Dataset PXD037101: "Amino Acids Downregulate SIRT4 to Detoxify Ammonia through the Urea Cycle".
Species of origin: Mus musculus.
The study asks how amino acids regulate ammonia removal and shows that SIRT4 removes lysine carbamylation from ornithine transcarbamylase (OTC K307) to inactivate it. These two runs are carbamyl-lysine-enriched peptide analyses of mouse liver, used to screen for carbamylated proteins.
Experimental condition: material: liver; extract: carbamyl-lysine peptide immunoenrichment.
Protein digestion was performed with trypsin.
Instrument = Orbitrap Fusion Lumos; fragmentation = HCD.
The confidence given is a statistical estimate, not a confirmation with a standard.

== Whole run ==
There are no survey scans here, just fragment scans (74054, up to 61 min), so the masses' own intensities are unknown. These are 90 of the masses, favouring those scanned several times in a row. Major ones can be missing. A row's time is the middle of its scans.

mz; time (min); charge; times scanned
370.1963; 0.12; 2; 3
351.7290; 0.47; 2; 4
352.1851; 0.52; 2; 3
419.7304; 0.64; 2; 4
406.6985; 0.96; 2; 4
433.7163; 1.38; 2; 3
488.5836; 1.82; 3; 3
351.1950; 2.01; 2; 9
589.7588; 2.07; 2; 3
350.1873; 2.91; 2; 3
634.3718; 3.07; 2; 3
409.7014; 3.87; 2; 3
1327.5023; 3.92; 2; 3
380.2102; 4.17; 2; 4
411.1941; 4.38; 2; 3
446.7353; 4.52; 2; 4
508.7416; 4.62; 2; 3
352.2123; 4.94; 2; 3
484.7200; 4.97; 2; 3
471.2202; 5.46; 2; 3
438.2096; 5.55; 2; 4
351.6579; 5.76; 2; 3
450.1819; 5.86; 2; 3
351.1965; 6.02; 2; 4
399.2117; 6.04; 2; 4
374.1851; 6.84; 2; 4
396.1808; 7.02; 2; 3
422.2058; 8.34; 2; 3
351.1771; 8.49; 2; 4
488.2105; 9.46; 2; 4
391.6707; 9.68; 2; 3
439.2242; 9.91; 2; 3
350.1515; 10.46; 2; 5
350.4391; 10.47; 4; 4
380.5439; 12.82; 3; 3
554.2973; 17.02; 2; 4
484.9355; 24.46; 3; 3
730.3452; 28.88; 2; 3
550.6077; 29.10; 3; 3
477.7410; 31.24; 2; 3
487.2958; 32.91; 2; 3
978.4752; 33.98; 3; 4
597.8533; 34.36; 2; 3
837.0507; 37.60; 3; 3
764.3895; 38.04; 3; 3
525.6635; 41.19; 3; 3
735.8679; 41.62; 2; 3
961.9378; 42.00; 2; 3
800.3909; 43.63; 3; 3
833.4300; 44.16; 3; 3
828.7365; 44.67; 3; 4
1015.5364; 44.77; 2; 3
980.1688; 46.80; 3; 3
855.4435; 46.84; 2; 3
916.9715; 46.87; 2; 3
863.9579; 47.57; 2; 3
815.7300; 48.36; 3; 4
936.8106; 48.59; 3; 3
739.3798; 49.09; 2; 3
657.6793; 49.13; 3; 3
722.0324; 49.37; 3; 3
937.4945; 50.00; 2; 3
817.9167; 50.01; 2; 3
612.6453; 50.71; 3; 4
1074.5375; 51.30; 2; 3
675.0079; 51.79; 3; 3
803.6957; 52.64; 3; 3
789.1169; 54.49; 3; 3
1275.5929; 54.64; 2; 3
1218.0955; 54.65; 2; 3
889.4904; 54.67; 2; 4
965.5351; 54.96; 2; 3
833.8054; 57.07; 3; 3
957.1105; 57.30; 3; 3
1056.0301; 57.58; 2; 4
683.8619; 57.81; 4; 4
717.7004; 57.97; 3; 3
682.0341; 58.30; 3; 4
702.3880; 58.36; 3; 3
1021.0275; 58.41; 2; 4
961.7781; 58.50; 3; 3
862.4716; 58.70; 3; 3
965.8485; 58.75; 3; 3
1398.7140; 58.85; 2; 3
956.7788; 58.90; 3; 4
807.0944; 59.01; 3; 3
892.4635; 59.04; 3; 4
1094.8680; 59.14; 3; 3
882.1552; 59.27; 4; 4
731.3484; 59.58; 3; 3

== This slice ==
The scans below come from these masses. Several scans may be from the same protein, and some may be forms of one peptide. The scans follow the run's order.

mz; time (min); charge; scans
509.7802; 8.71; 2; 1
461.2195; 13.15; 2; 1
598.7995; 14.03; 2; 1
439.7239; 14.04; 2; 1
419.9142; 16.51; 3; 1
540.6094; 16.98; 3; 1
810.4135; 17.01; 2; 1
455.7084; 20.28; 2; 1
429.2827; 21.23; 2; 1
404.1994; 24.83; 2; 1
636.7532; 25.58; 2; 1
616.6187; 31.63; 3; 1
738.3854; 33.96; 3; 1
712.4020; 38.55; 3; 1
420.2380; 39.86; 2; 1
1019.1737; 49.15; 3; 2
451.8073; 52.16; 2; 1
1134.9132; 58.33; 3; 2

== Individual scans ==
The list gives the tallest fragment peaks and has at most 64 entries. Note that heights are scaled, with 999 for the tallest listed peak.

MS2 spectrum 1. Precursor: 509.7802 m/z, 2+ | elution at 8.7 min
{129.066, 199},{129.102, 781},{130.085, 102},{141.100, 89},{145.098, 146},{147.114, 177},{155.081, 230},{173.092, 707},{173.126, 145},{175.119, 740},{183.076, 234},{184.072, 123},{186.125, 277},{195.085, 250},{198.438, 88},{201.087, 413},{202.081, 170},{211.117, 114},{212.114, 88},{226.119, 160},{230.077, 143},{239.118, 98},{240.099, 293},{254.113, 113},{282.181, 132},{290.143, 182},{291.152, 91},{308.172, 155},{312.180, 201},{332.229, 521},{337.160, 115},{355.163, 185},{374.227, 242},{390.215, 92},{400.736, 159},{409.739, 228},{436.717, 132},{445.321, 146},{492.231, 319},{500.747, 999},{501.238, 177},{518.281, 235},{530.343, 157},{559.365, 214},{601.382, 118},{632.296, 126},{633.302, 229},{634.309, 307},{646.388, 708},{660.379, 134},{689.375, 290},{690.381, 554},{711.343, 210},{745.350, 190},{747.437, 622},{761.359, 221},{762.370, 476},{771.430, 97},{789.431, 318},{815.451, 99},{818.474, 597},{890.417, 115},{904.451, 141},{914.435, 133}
Fragment annotation: [(129.102, "y_1-H2O"), (130.085, "y_1-NH3"), (147.114, "y_1"), (173.092, "a_2"), (183.076, "b_2-H2O"), (201.087, "b_2"), (254.113, "b_3-H2O"), (332.229, "y_2"), (355.163, "b_4-H2O"), (374.227, "y_6++"), (400.736, "y_7-H2O++"), (409.739, "y_7++"), (445.321, "y_3"), (559.365, "y_4"), (646.388, "y_5"), (747.437, "y_6"), (818.474, "y_7")]
Likeliest peptide: EAATSNLK(+57.02)K
Confidence: highly likely, 90%

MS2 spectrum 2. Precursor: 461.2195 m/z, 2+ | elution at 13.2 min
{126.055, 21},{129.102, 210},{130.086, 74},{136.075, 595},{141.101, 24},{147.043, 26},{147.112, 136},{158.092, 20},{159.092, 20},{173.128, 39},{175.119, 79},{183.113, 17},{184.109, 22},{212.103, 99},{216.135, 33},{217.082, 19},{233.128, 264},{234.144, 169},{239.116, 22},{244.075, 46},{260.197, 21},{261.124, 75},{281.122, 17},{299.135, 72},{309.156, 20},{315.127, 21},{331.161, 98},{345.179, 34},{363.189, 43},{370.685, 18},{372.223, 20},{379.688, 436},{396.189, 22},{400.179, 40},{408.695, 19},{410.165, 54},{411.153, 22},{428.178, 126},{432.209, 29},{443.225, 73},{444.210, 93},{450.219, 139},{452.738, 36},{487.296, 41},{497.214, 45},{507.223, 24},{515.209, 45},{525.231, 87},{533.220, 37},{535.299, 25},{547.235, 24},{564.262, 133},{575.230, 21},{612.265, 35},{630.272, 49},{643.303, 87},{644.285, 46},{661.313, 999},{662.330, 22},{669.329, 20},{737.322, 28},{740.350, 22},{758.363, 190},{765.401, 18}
Fragment annotation: [(129.102, "y_1-H2O"), (130.086, "y_1-NH3"), (136.075, "imm. Y"), (147.112, "y_1"), (184.109, "internal-PN-CO"), (212.103, "internal-PN"), (216.135, "y_2-H2O"), (217.082, "internal-SE"), (233.128, "a_2"), (234.144, "y_2"), (261.124, "b_2"), (281.122, "internal-PNS-H2O"), (299.135, "internal-PNS"), (309.156, "internal-PPN"), (331.161, "y_6++"), (345.179, "y_3-H2O"), (363.189, "y_3"), (370.685, "y_7-H2O++"), (379.688, "y_7++"), (396.189, "internal-PPNS"), (428.178, "internal-PNSE"), (432.209, "y_4-H2O"), (450.219, "y_4"), (515.209, "internal-PNSES"), (525.231, "internal-PPNSE"), (547.235, "y_5-NH3"), (564.262, "y_5"), (612.265, "internal-PPNSES"), (643.303, "y_6-H2O"), (644.285, "y_6-NH3"), (661.313, "y_6"), (740.350, "y_7-H2O"), (758.363, "y_7")]
Likeliest peptide: YPPNSESK
Confidence: almost certain, 99%

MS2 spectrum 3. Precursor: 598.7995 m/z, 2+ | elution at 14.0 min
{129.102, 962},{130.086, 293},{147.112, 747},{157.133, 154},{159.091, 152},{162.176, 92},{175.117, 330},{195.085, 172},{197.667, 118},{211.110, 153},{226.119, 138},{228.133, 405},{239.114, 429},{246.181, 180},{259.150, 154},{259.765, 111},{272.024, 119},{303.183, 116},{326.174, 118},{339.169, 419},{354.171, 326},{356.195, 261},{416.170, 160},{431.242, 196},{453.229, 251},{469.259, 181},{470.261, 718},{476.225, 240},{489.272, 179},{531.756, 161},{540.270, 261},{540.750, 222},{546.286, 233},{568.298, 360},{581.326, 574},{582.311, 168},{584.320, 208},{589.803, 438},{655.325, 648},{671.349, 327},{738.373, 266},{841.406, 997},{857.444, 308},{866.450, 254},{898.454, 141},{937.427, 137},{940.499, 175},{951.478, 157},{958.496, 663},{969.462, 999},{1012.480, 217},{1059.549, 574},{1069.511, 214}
Fragment annotation: [(159.091, "imm. W"), (175.117, "y_1"), (211.110, "b_2-NH3"), (228.133, "b_2"), (303.183, "y_2"), (339.169, "b_3-NH3"), (356.195, "b_3"), (431.242, "y_3"), (476.225, "y_7-H2O++"), (540.270, "y_8-H2O++"), (540.750, "y_8-NH3++"), (568.298, "y_4"), (589.803, "precursor-H2O++"), (655.325, "y_5"), (841.406, "y_6"), (969.462, "y_7")]
Likeliest peptide: VQQWSHQQR
Confidence: almost certain, 99%

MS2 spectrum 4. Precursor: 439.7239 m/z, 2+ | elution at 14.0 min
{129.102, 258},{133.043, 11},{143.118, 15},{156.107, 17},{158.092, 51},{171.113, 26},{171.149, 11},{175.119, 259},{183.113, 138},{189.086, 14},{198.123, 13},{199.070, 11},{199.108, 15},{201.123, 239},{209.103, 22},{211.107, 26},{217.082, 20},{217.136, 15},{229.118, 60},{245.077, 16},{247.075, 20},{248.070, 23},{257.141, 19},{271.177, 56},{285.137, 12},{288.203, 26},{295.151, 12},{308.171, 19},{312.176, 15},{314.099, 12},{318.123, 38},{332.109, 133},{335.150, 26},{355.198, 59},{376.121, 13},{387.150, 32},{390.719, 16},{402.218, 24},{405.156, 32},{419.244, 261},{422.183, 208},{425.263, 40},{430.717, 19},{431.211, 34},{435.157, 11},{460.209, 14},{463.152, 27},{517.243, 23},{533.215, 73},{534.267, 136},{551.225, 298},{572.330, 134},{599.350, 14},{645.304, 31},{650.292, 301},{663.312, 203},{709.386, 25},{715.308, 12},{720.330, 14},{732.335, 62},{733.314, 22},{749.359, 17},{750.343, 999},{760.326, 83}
Fragment annotation: [(158.092, "y_1-NH3"), (175.119, "y_1"), (189.086, "internal-SE-CO"), (198.123, "b_2-H2O"), (199.070, "internal-SE-H2O"), (199.108, "b_2-NH3"), (217.082, "internal-SE"), (245.077, "internal-ED"), (247.075, "internal-DM"), (271.177, "y_2-NH3"), (288.203, "y_2"), (314.099, "internal-SED-H2O"), (332.109, "internal-SED"), (402.218, "y_3-NH3"), (419.244, "y_3"), (430.717, "precursor-H2O++"), (431.211, "precursor-NH3++"), (460.209, "b_4"), (463.152, "internal-SEDM"), (517.243, "y_4-NH3"), (534.267, "y_4"), (645.304, "y_5-H2O"), (663.312, "y_5"), (732.335, "y_6-H2O"), (733.314, "y_6-NH3"), (750.343, "y_6")]
Likeliest peptide: KSEDMLR
Confidence: almost certain, 99%
Apparently also in the isolation window: EVVESC(+57.02)R [z=2] - b_2 229.118, y_2 335.150, y_3 422.183, y_4 551.225, y_5 650.292, y_6 749.359

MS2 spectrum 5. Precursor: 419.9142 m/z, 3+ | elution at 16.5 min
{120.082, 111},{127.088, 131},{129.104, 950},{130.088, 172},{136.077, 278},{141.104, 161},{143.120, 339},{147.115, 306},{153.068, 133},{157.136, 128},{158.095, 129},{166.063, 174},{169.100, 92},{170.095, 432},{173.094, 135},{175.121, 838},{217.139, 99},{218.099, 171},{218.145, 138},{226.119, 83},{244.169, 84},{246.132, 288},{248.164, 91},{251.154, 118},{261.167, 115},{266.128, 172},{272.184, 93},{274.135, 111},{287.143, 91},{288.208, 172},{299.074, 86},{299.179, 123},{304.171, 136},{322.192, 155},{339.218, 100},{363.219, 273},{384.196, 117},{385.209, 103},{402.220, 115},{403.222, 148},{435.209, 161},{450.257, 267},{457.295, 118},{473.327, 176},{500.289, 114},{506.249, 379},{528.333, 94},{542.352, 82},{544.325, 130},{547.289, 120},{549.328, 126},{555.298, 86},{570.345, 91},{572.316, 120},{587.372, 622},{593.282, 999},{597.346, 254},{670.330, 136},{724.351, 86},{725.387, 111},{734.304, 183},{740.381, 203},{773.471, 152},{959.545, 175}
Fragment annotation: [(141.104, "b_3-H2O++"), (143.120, "a_2"), (158.095, "y_1-NH3"), (175.121, "y_1"), (288.208, "y_2"), (363.219, "y_9+++"), (473.327, "y_3"), (544.325, "y_9++"), (570.345, "y_4-NH3"), (572.316, "b_6"), (587.372, "y_4"), (773.471, "y_6"), (959.545, "y_8")]
Likeliest peptide: GLKGESVNK(+57.02)LR
Confidence: highly likely, 90%

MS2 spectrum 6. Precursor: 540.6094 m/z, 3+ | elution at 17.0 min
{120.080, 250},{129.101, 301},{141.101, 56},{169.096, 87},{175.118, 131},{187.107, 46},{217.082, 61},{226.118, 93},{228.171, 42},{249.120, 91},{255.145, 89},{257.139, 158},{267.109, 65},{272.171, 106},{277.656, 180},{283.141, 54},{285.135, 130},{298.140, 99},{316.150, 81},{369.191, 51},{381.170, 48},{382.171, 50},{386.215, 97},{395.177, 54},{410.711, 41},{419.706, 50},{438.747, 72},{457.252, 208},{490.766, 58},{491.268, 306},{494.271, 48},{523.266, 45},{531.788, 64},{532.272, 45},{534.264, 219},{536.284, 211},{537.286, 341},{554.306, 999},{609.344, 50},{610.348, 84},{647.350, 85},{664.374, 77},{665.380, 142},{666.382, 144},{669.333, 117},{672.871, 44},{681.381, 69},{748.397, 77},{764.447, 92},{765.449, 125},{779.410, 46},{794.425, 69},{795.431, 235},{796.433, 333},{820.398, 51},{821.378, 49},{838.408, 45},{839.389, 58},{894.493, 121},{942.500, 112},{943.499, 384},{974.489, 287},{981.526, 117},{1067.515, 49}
Fragment annotation: [(175.118, "y_1"), (228.171, "b_2"), (255.145, "y_2-NH3"), (272.171, "y_2"), (277.656, "y_5++"), (283.141, "internal-PAN"), (298.140, "internal-SLD-H2O"), (316.150, "internal-SLD"), (369.191, "y_3-NH3"), (386.215, "y_3"), (419.706, "b_7++"), (457.252, "y_4"), (494.271, "b_4"), (523.266, "internal-KEHQ"), (554.306, "y_5"), (669.333, "y_6"), (820.398, "b_7-H2O"), (821.378, "b_7-NH3"), (838.408, "b_7")]
Likeliest peptide: VKEHQESLDPANPR
Confidence: almost certain, 99%

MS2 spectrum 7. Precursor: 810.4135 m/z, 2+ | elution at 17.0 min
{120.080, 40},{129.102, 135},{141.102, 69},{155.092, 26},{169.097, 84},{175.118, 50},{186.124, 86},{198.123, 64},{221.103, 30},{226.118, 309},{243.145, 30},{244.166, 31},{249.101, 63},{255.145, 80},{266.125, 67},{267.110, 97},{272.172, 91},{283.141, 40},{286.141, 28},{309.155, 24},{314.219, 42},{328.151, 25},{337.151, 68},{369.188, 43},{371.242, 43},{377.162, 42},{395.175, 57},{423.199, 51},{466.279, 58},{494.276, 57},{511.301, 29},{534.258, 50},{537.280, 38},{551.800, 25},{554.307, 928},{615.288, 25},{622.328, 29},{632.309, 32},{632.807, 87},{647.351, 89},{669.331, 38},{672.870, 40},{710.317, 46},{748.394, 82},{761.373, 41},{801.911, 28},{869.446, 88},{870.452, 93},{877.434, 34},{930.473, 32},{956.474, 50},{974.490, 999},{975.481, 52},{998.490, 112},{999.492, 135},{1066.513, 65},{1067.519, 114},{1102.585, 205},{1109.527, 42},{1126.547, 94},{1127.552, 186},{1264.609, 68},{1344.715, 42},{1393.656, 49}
Same neutral mass as scan 6, at another charge and at about the same time. Shared peaks include scan 6's b_4, y_1, y_2, y_5 and y_6.
Fragment annotation: [(175.118, "y_1"), (255.145, "y_2-NH3"), (272.172, "y_2"), (283.141, "internal-PAN"), (369.188, "y_3-NH3"), (466.279, "a_4"), (494.276, "b_4"), (537.280, "y_5-NH3"), (554.307, "y_5"), (622.328, "b_5"), (632.309, "y_11++"), (669.331, "y_6"), (801.911, "precursor-NH3++"), (869.446, "y_8"), (870.452, "y_8 isotope"), (998.490, "y_9"), (999.492, "y_9 isotope"), (1066.513, "b_9"), (1109.527, "y_10-NH3"), (1126.547, "y_10")]
Likeliest peptide: VKEHQESLDPANPR
Confidence: almost certain, 99%

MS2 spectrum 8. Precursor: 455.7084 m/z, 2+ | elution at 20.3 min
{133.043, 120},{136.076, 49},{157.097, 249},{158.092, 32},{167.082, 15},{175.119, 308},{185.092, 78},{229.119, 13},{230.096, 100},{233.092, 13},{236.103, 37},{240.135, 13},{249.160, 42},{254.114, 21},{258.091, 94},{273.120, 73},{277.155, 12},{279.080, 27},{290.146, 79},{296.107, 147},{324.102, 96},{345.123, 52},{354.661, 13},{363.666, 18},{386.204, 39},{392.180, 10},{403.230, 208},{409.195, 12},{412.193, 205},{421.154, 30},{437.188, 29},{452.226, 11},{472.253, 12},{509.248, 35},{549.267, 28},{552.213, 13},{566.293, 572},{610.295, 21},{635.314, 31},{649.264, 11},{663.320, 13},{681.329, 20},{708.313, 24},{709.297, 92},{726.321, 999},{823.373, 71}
Fragment annotation: [(133.043, "imm. C(cam)"), (136.076, "imm. Y"), (157.097, "a_2"), (158.092, "y_1-NH3"), (167.082, "b_2-H2O"), (175.119, "y_1"), (185.092, "b_2"), (229.119, "internal-ID"), (230.096, "internal-PC(+57.02)-CO"), (249.160, "internal-YI-CO"), (258.091, "internal-PC(+57.02)"), (273.120, "y_2-NH3"), (277.155, "internal-YI"), (290.146, "y_2"), (296.107, "internal-C(+57.02)Y-CO"), (324.102, "internal-C(+57.02)Y"), (345.123, "b_3"), (354.661, "y_5-H2O++"), (363.666, "y_5++"), (386.204, "y_3-NH3"), (392.180, "internal-YID"), (403.230, "y_3"), (412.193, "y_6++"), (421.154, "internal-PC(+57.02)Y"), (437.188, "internal-C(+57.02)YI"), (549.267, "y_4-NH3"), (552.213, "internal-C(+57.02)YID"), (566.293, "y_4"), (649.264, "internal-PC(+57.02)YID"), (708.313, "y_5-H2O"), (709.297, "y_5-NH3"), (726.321, "y_5"), (823.373, "y_6")]
Likeliest peptide: SPC(+57.02)YIDR
Confidence: almost certain, 99%

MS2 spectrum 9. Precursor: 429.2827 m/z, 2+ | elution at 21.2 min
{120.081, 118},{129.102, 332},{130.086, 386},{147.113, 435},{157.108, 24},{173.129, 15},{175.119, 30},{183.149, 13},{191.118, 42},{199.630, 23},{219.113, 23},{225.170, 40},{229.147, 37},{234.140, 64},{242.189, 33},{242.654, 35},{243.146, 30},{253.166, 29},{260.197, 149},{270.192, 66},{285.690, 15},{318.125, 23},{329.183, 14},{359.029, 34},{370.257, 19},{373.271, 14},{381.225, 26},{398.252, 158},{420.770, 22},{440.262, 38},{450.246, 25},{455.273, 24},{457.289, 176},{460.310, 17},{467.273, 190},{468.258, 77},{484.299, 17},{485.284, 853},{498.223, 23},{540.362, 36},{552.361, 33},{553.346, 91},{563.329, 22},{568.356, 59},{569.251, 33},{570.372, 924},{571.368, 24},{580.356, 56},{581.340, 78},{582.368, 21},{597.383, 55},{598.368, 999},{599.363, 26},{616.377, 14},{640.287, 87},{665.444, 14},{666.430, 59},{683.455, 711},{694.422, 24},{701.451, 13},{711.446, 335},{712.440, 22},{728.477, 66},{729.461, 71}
Fragment annotation: [(129.102, "y_1-H2O"), (130.086, "y_1-NH3"), (147.113, "y_1"), (234.140, "b_4-H2O++"), (243.146, "b_4++"), (253.166, "b_2-NH3"), (260.197, "y_2"), (270.192, "b_2"), (329.183, "internal-LQS"), (370.257, "a_3"), (381.225, "b_3-NH3"), (398.252, "b_3"), (420.770, "precursor-NH3++"), (457.289, "a_4"), (460.310, "y_4"), (467.273, "b_4-H2O"), (468.258, "b_4-NH3"), (485.284, "b_4"), (570.372, "a_5"), (580.356, "b_5-H2O"), (581.340, "b_5-NH3"), (598.368, "b_5"), (683.455, "a_6"), (694.422, "b_6-NH3"), (701.451, "y_6"), (711.446, "b_6")]
Likeliest peptide: RLQSLLK
Confidence: highly likely, 90%
Other contenders: RLQSLIK, less likely, 10%

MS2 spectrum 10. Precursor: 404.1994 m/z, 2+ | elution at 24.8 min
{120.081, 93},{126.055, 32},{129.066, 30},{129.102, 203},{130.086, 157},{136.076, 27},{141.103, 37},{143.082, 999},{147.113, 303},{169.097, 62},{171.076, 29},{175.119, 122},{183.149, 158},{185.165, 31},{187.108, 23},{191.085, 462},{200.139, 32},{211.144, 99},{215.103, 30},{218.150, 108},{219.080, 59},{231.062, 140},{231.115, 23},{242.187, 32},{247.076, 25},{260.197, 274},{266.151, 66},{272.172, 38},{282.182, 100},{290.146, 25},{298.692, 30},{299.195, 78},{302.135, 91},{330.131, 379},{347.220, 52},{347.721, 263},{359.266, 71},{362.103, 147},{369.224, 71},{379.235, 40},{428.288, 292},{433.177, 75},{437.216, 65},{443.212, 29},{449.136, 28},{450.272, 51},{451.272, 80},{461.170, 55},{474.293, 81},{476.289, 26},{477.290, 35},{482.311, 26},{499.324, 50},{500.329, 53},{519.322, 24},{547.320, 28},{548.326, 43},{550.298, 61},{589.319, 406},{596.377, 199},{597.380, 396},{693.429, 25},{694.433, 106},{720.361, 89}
Fragment annotation: [(129.102, "y_1-H2O"), (130.086, "y_1-NH3"), (147.113, "y_1"), (191.085, "a_2"), (219.080, "b_2"), (242.187, "y_2-H2O"), (260.197, "y_2"), (330.131, "internal-DDV"), (359.266, "y_3"), (362.103, "internal-MDD"), (443.212, "internal-DDVI"), (449.136, "b_4"), (461.170, "internal-MDDV"), (474.293, "y_4"), (589.319, "y_5"), (720.361, "y_6")]
Likeliest peptide: SMDDVIK
Confidence: almost certain, 99%

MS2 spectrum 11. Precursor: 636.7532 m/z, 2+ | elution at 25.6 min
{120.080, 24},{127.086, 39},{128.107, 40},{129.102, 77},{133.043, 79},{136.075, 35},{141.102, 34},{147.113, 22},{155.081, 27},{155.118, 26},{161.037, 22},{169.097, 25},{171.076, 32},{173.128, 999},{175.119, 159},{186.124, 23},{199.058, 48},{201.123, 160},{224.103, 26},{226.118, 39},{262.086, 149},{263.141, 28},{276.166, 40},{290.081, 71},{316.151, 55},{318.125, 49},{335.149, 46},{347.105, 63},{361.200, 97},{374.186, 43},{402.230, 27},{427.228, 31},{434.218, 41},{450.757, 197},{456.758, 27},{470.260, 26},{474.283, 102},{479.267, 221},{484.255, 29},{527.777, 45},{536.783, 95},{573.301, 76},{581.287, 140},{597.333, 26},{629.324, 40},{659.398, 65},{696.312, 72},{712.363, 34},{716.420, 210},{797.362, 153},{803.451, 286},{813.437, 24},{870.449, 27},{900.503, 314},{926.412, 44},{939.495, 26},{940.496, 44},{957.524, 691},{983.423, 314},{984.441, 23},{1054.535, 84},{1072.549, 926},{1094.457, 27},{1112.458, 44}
Fragment annotation: [(120.080, "imm. F"), (133.043, "a_1"), (175.119, "y_1"), (262.086, "a_2"), (290.081, "b_2"), (318.125, "y_2-NH3"), (335.149, "y_2"), (347.105, "b_3"), (434.218, "y_3"), (581.287, "y_4"), (696.312, "y_5"), (797.362, "y_6"), (926.412, "y_7"), (983.423, "y_8"), (1094.457, "y_9-H2O"), (1112.458, "y_9")]
Likeliest peptide: C(+57.02)EGETDFVC(+57.02)R
Confidence: almost certain, 99%

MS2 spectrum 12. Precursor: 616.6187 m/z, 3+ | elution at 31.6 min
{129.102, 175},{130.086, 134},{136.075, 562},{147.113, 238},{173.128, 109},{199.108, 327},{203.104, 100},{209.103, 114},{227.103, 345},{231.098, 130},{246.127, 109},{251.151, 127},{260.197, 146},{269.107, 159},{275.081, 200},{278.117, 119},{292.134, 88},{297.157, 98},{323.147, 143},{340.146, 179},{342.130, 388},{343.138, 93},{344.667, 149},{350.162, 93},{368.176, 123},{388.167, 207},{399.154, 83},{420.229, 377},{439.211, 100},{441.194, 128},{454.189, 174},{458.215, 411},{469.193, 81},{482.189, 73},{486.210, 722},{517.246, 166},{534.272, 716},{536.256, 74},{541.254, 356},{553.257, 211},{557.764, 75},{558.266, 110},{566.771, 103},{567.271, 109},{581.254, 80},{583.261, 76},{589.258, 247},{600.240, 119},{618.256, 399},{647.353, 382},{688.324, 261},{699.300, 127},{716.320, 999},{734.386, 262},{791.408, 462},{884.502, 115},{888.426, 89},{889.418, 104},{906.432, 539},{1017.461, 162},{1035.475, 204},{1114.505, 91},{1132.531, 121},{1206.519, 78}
Fragment annotation: [(129.102, "y_1-H2O"), (130.086, "y_1-NH3"), (136.075, "imm. Y"), (147.113, "y_1"), (199.108, "internal-PE-CO"), (209.103, "internal-AH"), (227.103, "internal-PE"), (260.197, "y_2"), (269.107, "internal-HM"), (275.081, "internal-NC(+57.02)"), (278.117, "b_2"), (323.147, "internal-NAH"), (340.146, "internal-AHM"), (342.130, "internal-PED"), (368.176, "internal-HMV"), (388.167, "internal-LNC(+57.02)"), (399.154, "internal-PEDG"), (420.229, "y_3"), (439.211, "internal-AHMV"), (454.189, "internal-NAHM"), (458.215, "a_4"), (486.210, "b_4"), (517.246, "y_4-NH3"), (534.272, "y_4"), (557.764, "y_10-H2O++"), (566.771, "y_10++"), (567.271, "y_10++ isotope"), (647.353, "y_5"), (688.324, "a_6"), (699.300, "b_6-NH3"), (716.320, "b_6"), (734.386, "y_6"), (791.408, "y_7"), (888.426, "y_8-H2O"), (889.418, "y_8-NH3"), (906.432, "y_8"), (1017.461, "y_9-H2O"), (1035.475, "y_9"), (1132.531, "y_10")]
Likeliest peptide: YNAHMVPEDGSLNC(+57.02)LK
Confidence: almost certain, 99%

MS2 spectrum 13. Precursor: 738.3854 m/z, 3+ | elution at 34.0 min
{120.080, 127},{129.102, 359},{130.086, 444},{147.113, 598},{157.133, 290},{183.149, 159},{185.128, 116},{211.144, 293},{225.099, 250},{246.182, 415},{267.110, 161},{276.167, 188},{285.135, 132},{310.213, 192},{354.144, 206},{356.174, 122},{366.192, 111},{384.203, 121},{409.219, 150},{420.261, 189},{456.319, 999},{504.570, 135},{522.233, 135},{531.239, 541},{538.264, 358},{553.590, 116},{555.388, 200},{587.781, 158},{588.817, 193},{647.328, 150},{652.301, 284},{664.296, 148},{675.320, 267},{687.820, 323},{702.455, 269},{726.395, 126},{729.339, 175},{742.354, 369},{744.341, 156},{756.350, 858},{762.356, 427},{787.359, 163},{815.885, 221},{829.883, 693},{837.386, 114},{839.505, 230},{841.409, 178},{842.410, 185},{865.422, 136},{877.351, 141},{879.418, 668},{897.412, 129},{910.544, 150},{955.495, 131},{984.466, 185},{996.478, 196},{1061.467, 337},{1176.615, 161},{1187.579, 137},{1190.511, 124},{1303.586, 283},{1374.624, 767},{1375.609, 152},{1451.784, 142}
Fragment annotation: [(120.080, "imm. F"), (129.102, "y_1-H2O"), (130.086, "y_1-NH3"), (147.113, "y_1"), (157.133, "a_2"), (183.149, "internal-PL-CO"), (185.128, "b_2"), (211.144, "internal-PL"), (225.099, "internal-SH"), (246.182, "y_2"), (267.110, "internal-HE"), (285.135, "internal-HF"), (310.213, "internal-VPL"), (354.144, "internal-SHE"), (356.174, "internal-AHF"), (384.203, "internal-HFV"), (409.219, "b_4"), (420.261, "y_7++"), (456.319, "y_4"), (522.233, "b_10-H2O++"), (531.239, "b_10++"), (538.264, "b_5"), (555.388, "y_5"), (587.781, "b_11++"), (647.328, "a_6"), (652.301, "b_12++"), (675.320, "b_6"), (687.820, "b_13++"), (702.455, "y_6"), (726.395, "y_13++"), (744.341, "b_7-H2O"), (756.350, "b_14++"), (762.356, "b_7"), (829.883, "b_15++"), (839.505, "y_7"), (879.418, "b_16++"), (910.544, "y_8"), (1061.467, "b_10"), (1303.586, "b_12"), (1374.624, "b_13"), (1451.784, "y_13")]
Likeliest peptide: AISHEHSPSDLEAHFVPLVK
Confidence: almost certain, 99%

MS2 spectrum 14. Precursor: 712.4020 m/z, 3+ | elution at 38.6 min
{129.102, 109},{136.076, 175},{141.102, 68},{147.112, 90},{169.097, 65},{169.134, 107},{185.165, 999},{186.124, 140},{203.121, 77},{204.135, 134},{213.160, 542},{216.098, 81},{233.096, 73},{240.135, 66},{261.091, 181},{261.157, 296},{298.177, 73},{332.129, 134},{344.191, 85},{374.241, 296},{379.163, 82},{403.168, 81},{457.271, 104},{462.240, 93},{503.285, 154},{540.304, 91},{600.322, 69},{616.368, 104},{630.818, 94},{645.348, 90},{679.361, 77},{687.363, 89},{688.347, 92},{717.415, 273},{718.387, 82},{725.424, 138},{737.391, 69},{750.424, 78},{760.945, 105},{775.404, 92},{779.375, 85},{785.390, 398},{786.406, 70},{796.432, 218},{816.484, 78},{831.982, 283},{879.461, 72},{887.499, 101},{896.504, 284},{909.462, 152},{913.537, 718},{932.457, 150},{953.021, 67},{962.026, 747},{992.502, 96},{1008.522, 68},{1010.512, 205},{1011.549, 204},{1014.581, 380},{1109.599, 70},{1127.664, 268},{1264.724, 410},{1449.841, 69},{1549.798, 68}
Fragment annotation: [(129.102, "y_1-H2O"), (147.112, "y_1"), (185.165, "a_2"), (186.124, "y_2-H2O"), (204.135, "y_2"), (213.160, "b_2"), (233.096, "internal-ME-CO"), (261.091, "internal-ME"), (261.157, "y_3"), (298.177, "internal-TPV"), (332.129, "internal-MEA"), (374.241, "y_4"), (403.168, "internal-MEAA"), (457.271, "y_9++"), (503.285, "y_5"), (540.304, "internal-PVTLE"), (616.368, "y_6"), (717.415, "y_7"), (725.424, "y_13++"), (760.945, "y_14++"), (816.484, "y_8"), (831.982, "y_16++"), (887.499, "y_17-H2O++"), (896.504, "y_17++"), (913.537, "y_9"), (953.021, "y_18-H2O++"), (962.026, "y_18++"), (1008.522, "b_9"), (1011.549, "y_19++"), (1014.581, "y_10"), (1127.664, "y_11"), (1264.724, "y_12"), (1449.841, "y_13")]
Likeliest peptide: IVMEAAAK(+57.02)HLTPVTLELGGK
Confidence: highly likely, 90%

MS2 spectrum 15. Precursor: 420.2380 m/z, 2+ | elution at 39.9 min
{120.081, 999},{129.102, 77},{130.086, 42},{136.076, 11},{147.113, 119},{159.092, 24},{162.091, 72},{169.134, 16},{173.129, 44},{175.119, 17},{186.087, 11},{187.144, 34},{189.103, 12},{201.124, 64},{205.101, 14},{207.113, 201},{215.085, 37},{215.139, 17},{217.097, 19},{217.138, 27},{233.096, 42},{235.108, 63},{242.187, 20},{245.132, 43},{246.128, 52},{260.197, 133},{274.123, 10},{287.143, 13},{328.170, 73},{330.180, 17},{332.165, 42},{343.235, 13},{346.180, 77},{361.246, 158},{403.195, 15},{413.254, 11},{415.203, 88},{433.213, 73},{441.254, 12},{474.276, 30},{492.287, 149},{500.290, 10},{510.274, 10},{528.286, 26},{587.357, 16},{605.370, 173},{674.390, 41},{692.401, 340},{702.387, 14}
Fragment annotation: [(120.081, "imm. F"), (129.102, "y_1-H2O"), (130.086, "y_1-NH3"), (147.113, "y_1"), (173.129, "internal-SL-CO"), (187.144, "internal-TL-CO"), (201.124, "internal-SL"), (205.101, "internal-MT-CO"), (207.113, "a_2"), (215.085, "internal-MT-H2O"), (215.139, "internal-TL"), (217.097, "b_2-H2O"), (217.138, "internal-LM-CO"), (233.096, "internal-MT"), (235.108, "b_2"), (242.187, "y_2-H2O"), (245.132, "internal-LM"), (260.197, "y_2"), (328.170, "internal-LMT-H2O"), (330.180, "b_3-H2O"), (332.165, "internal-SLM"), (343.235, "y_3-H2O"), (346.180, "internal-LMT"), (361.246, "y_3"), (433.213, "internal-SLMT"), (474.276, "y_4-H2O"), (492.287, "y_4"), (587.357, "y_5-H2O"), (605.370, "y_5"), (674.390, "y_6-H2O"), (692.401, "y_6")]
Likeliest peptide: FSLMTLK
Confidence: almost certain, 99%

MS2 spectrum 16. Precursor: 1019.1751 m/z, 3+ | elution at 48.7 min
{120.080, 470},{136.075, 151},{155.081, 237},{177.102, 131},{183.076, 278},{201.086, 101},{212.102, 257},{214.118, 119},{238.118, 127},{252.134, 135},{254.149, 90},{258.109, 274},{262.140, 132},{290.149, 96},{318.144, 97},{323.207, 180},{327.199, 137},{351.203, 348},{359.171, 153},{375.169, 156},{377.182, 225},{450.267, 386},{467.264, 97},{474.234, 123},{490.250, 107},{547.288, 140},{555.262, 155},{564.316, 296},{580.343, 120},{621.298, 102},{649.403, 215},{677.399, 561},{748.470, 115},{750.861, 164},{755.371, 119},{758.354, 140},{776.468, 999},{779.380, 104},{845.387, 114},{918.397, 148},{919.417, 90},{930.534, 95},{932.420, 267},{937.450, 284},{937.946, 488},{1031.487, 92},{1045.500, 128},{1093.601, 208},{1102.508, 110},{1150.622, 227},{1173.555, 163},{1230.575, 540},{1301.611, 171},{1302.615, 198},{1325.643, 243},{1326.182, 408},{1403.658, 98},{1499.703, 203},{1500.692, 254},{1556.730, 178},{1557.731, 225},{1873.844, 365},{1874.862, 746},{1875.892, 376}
Fragment annotation: [(120.080, "imm. F"), (136.075, "imm. Y"), (183.076, "b_2-H2O"), (201.086, "b_2"), (252.134, "internal-PPG"), (254.149, "internal-PGV"), (258.109, "b_3"), (262.140, "y_2"), (318.144, "internal-PGY"), (327.199, "internal-VNI"), (351.203, "internal-PPGV"), (375.169, "internal-PGYG"), (450.267, "internal-PPGVV"), (467.264, "internal-PGVVN"), (490.250, "y_4"), (564.316, "internal-PPGVVN"), (580.343, "internal-PGVVNI"), (621.298, "y_5"), (755.371, "b_8"), (758.354, "y_6"), (845.387, "y_7"), (932.420, "y_8"), (937.450, "y_19++"), (937.946, "y_19++ isotope"), (1045.500, "y_9"), (1173.555, "y_11"), (1230.575, "y_12"), (1301.611, "y_13"), (1302.615, "y_13 isotope"), (1499.703, "y_15"), (1556.730, "y_16"), (1557.731, "y_16 isotope"), (1873.844, "y_19"), (1874.862, "y_19 isotope")]
Likeliest peptide: EAGFPPGVVNIVPGYGPTAGGAISSHMDIDK selected as M+2
Confidence: highly likely, 95%

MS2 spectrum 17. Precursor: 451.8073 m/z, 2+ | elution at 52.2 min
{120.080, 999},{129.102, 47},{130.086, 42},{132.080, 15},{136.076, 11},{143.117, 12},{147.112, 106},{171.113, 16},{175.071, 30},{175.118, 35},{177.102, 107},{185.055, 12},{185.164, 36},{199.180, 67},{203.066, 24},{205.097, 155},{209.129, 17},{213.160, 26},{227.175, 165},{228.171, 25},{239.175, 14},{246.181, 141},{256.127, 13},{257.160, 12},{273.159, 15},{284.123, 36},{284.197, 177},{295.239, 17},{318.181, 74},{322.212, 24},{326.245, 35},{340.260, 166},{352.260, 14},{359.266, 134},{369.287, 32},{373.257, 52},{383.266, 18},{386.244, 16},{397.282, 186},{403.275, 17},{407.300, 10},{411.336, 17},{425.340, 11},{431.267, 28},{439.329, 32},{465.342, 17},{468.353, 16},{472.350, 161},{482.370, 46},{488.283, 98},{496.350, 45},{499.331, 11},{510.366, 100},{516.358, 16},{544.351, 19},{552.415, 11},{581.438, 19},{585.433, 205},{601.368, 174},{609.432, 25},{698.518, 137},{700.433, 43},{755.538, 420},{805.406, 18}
Fragment annotation: [(120.080, "imm. F"), (129.102, "y_1-H2O"), (130.086, "y_1-NH3"), (143.117, "internal-GL-CO"), (147.112, "y_1"), (171.113, "internal-GL"), (177.102, "a_2"), (185.164, "internal-LV-CO"), (199.180, "internal-LL-CO"), (205.097, "b_2"), (213.160, "internal-LV"), (227.175, "internal-LL"), (228.171, "y_2-H2O"), (246.181, "y_2"), (284.197, "internal-GLL"), (318.181, "b_3"), (326.245, "internal-LLV"), (340.260, "internal-LLL"), (359.266, "y_3"), (397.282, "internal-GLLL"), (431.267, "b_4"), (439.329, "internal-LLLV"), (472.350, "y_4"), (516.358, "a_5"), (544.351, "b_5"), (585.433, "y_5"), (698.518, "y_6"), (755.538, "y_7")]
Likeliest peptide: FGLLLLVK
Confidence: almost certain, 99%

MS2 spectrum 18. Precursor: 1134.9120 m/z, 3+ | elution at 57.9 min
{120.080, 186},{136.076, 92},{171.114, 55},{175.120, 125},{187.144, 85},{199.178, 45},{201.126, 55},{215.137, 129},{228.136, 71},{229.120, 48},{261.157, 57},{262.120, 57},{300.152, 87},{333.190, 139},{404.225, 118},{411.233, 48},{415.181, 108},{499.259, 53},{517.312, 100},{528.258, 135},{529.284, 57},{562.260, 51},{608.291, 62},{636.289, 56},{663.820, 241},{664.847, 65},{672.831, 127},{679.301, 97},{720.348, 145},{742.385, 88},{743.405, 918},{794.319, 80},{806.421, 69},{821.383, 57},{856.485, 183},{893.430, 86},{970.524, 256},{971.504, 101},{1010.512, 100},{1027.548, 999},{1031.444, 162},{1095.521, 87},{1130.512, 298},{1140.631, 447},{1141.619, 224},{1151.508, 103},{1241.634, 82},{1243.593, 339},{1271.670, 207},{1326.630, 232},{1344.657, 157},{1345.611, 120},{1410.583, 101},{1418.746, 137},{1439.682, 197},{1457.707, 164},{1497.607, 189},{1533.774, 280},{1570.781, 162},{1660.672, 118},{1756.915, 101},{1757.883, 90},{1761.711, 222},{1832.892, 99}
Fragment annotation: [(120.080, "imm. F"), (136.076, "imm. Y"), (171.114, "internal-LG"), (175.120, "y_1"), (187.144, "internal-IT-CO"), (215.137, "internal-IT"), (228.136, "internal-LN"), (229.120, "internal-EV"), (333.190, "y_3"), (404.225, "y_4"), (415.181, "internal-GEID"), (517.312, "y_5"), (663.820, "b_12-H2O++"), (672.831, "b_12++"), (720.348, "b_13-H2O++"), (743.405, "y_7"), (856.485, "y_8"), (970.524, "y_9"), (1010.512, "y_10-NH3"), (1027.548, "y_10"), (1031.444, "b_9"), (1130.512, "b_10"), (1140.631, "y_11"), (1243.593, "b_11"), (1271.670, "y_12"), (1326.630, "b_12-H2O"), (1344.657, "b_12"), (1418.746, "y_13"), (1457.707, "b_13"), (1533.774, "y_14"), (1570.781, "b_14"), (1757.883, "y_16-H2O"), (1832.892, "y_17")]
Likeliest peptide: SELNAYSHEVITILGEIDFMLGNLPELASAR
Confidence: almost certain, 99%

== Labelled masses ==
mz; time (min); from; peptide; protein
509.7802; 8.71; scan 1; EAATSNLK(+57.02)K; Ppp2r1a
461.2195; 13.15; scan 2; YPPNSESK; Aldh3a2
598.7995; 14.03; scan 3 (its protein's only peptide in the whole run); VQQWSHQQR; Bcr (rests on one peptide)
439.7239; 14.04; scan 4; KSEDMLR; Sec14l4
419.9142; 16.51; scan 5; GLKGESVNK(+57.02)LR; Aldh3a2
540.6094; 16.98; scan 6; VKEHQESLDPANPR; Cyp2c23
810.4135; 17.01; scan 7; VKEHQESLDPANPR; Cyp2c23
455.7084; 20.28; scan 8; SPC(+57.02)YIDR; Aldh3a2
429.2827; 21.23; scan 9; RLQSLLK; Aldh3a2 (or a close relative)
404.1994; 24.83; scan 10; SMDDVIK; Aldh1a7
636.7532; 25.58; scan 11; C(+57.02)EGETDFVC(+57.02)R; Plg
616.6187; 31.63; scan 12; YNAHMVPEDGSLNC(+57.02)LK; Sec14l4
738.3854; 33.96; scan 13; AISHEHSPSDLEAHFVPLVK; Ppp2r1a
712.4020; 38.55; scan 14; IVMEAAAK(+57.02)HLTPVTLELGGK; Aldh3a2
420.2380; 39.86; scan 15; FSLMTLK; Cyp2c23
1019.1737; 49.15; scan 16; EAGFPPGVVNIVPGYGPTAGGAISSHMDIDK selected as M+2; Aldh1a7
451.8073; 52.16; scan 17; FGLLLLVK; Cyp2c23
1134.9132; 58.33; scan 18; SELNAYSHEVITILGEIDFMLGNLPELASAR; Aldh3a2

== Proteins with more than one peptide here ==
- Scans 1 and 13: 2 peptides of Serine/threonine-protein phosphatase 2A 65 kDa regulatory subunit A alpha isoform (Ppp2r1a, Q76MZ3). These scans cover residues 114-133 and 460-468 of its 589 residues.
- Scans 2, 5, 8, 9, 14 and 18: 6 peptides of Aldehyde dehydrogenase family 3 member A2 (Aldh3a2, P47740). These scans cover residues 52-82, 192-218, 290-296 and 429-447 of its 484 residues. 1 of the peptides could also come from a close relative.
- Scans 4 and 12: 2 peptides of SEC14-like protein 4 (Sec14l4, Q8R0F9). These scans cover residues 51-57 and 342-357 of its 403 residues.
- Scans 6, 7, 15 and 17: 3 peptides of Cytochrome P450 2C44 (Cyp2c23, E9Q5K4). These scans cover residues 130-136, 252-265 and 312-319 of its 494 residues.
- Scans 10 and 16: 2 peptides of Aldehyde dehydrogenase, cytosolic 1 (Aldh1a7, O35945). These scans cover residues 211-241 and 413-419 of its 501 residues.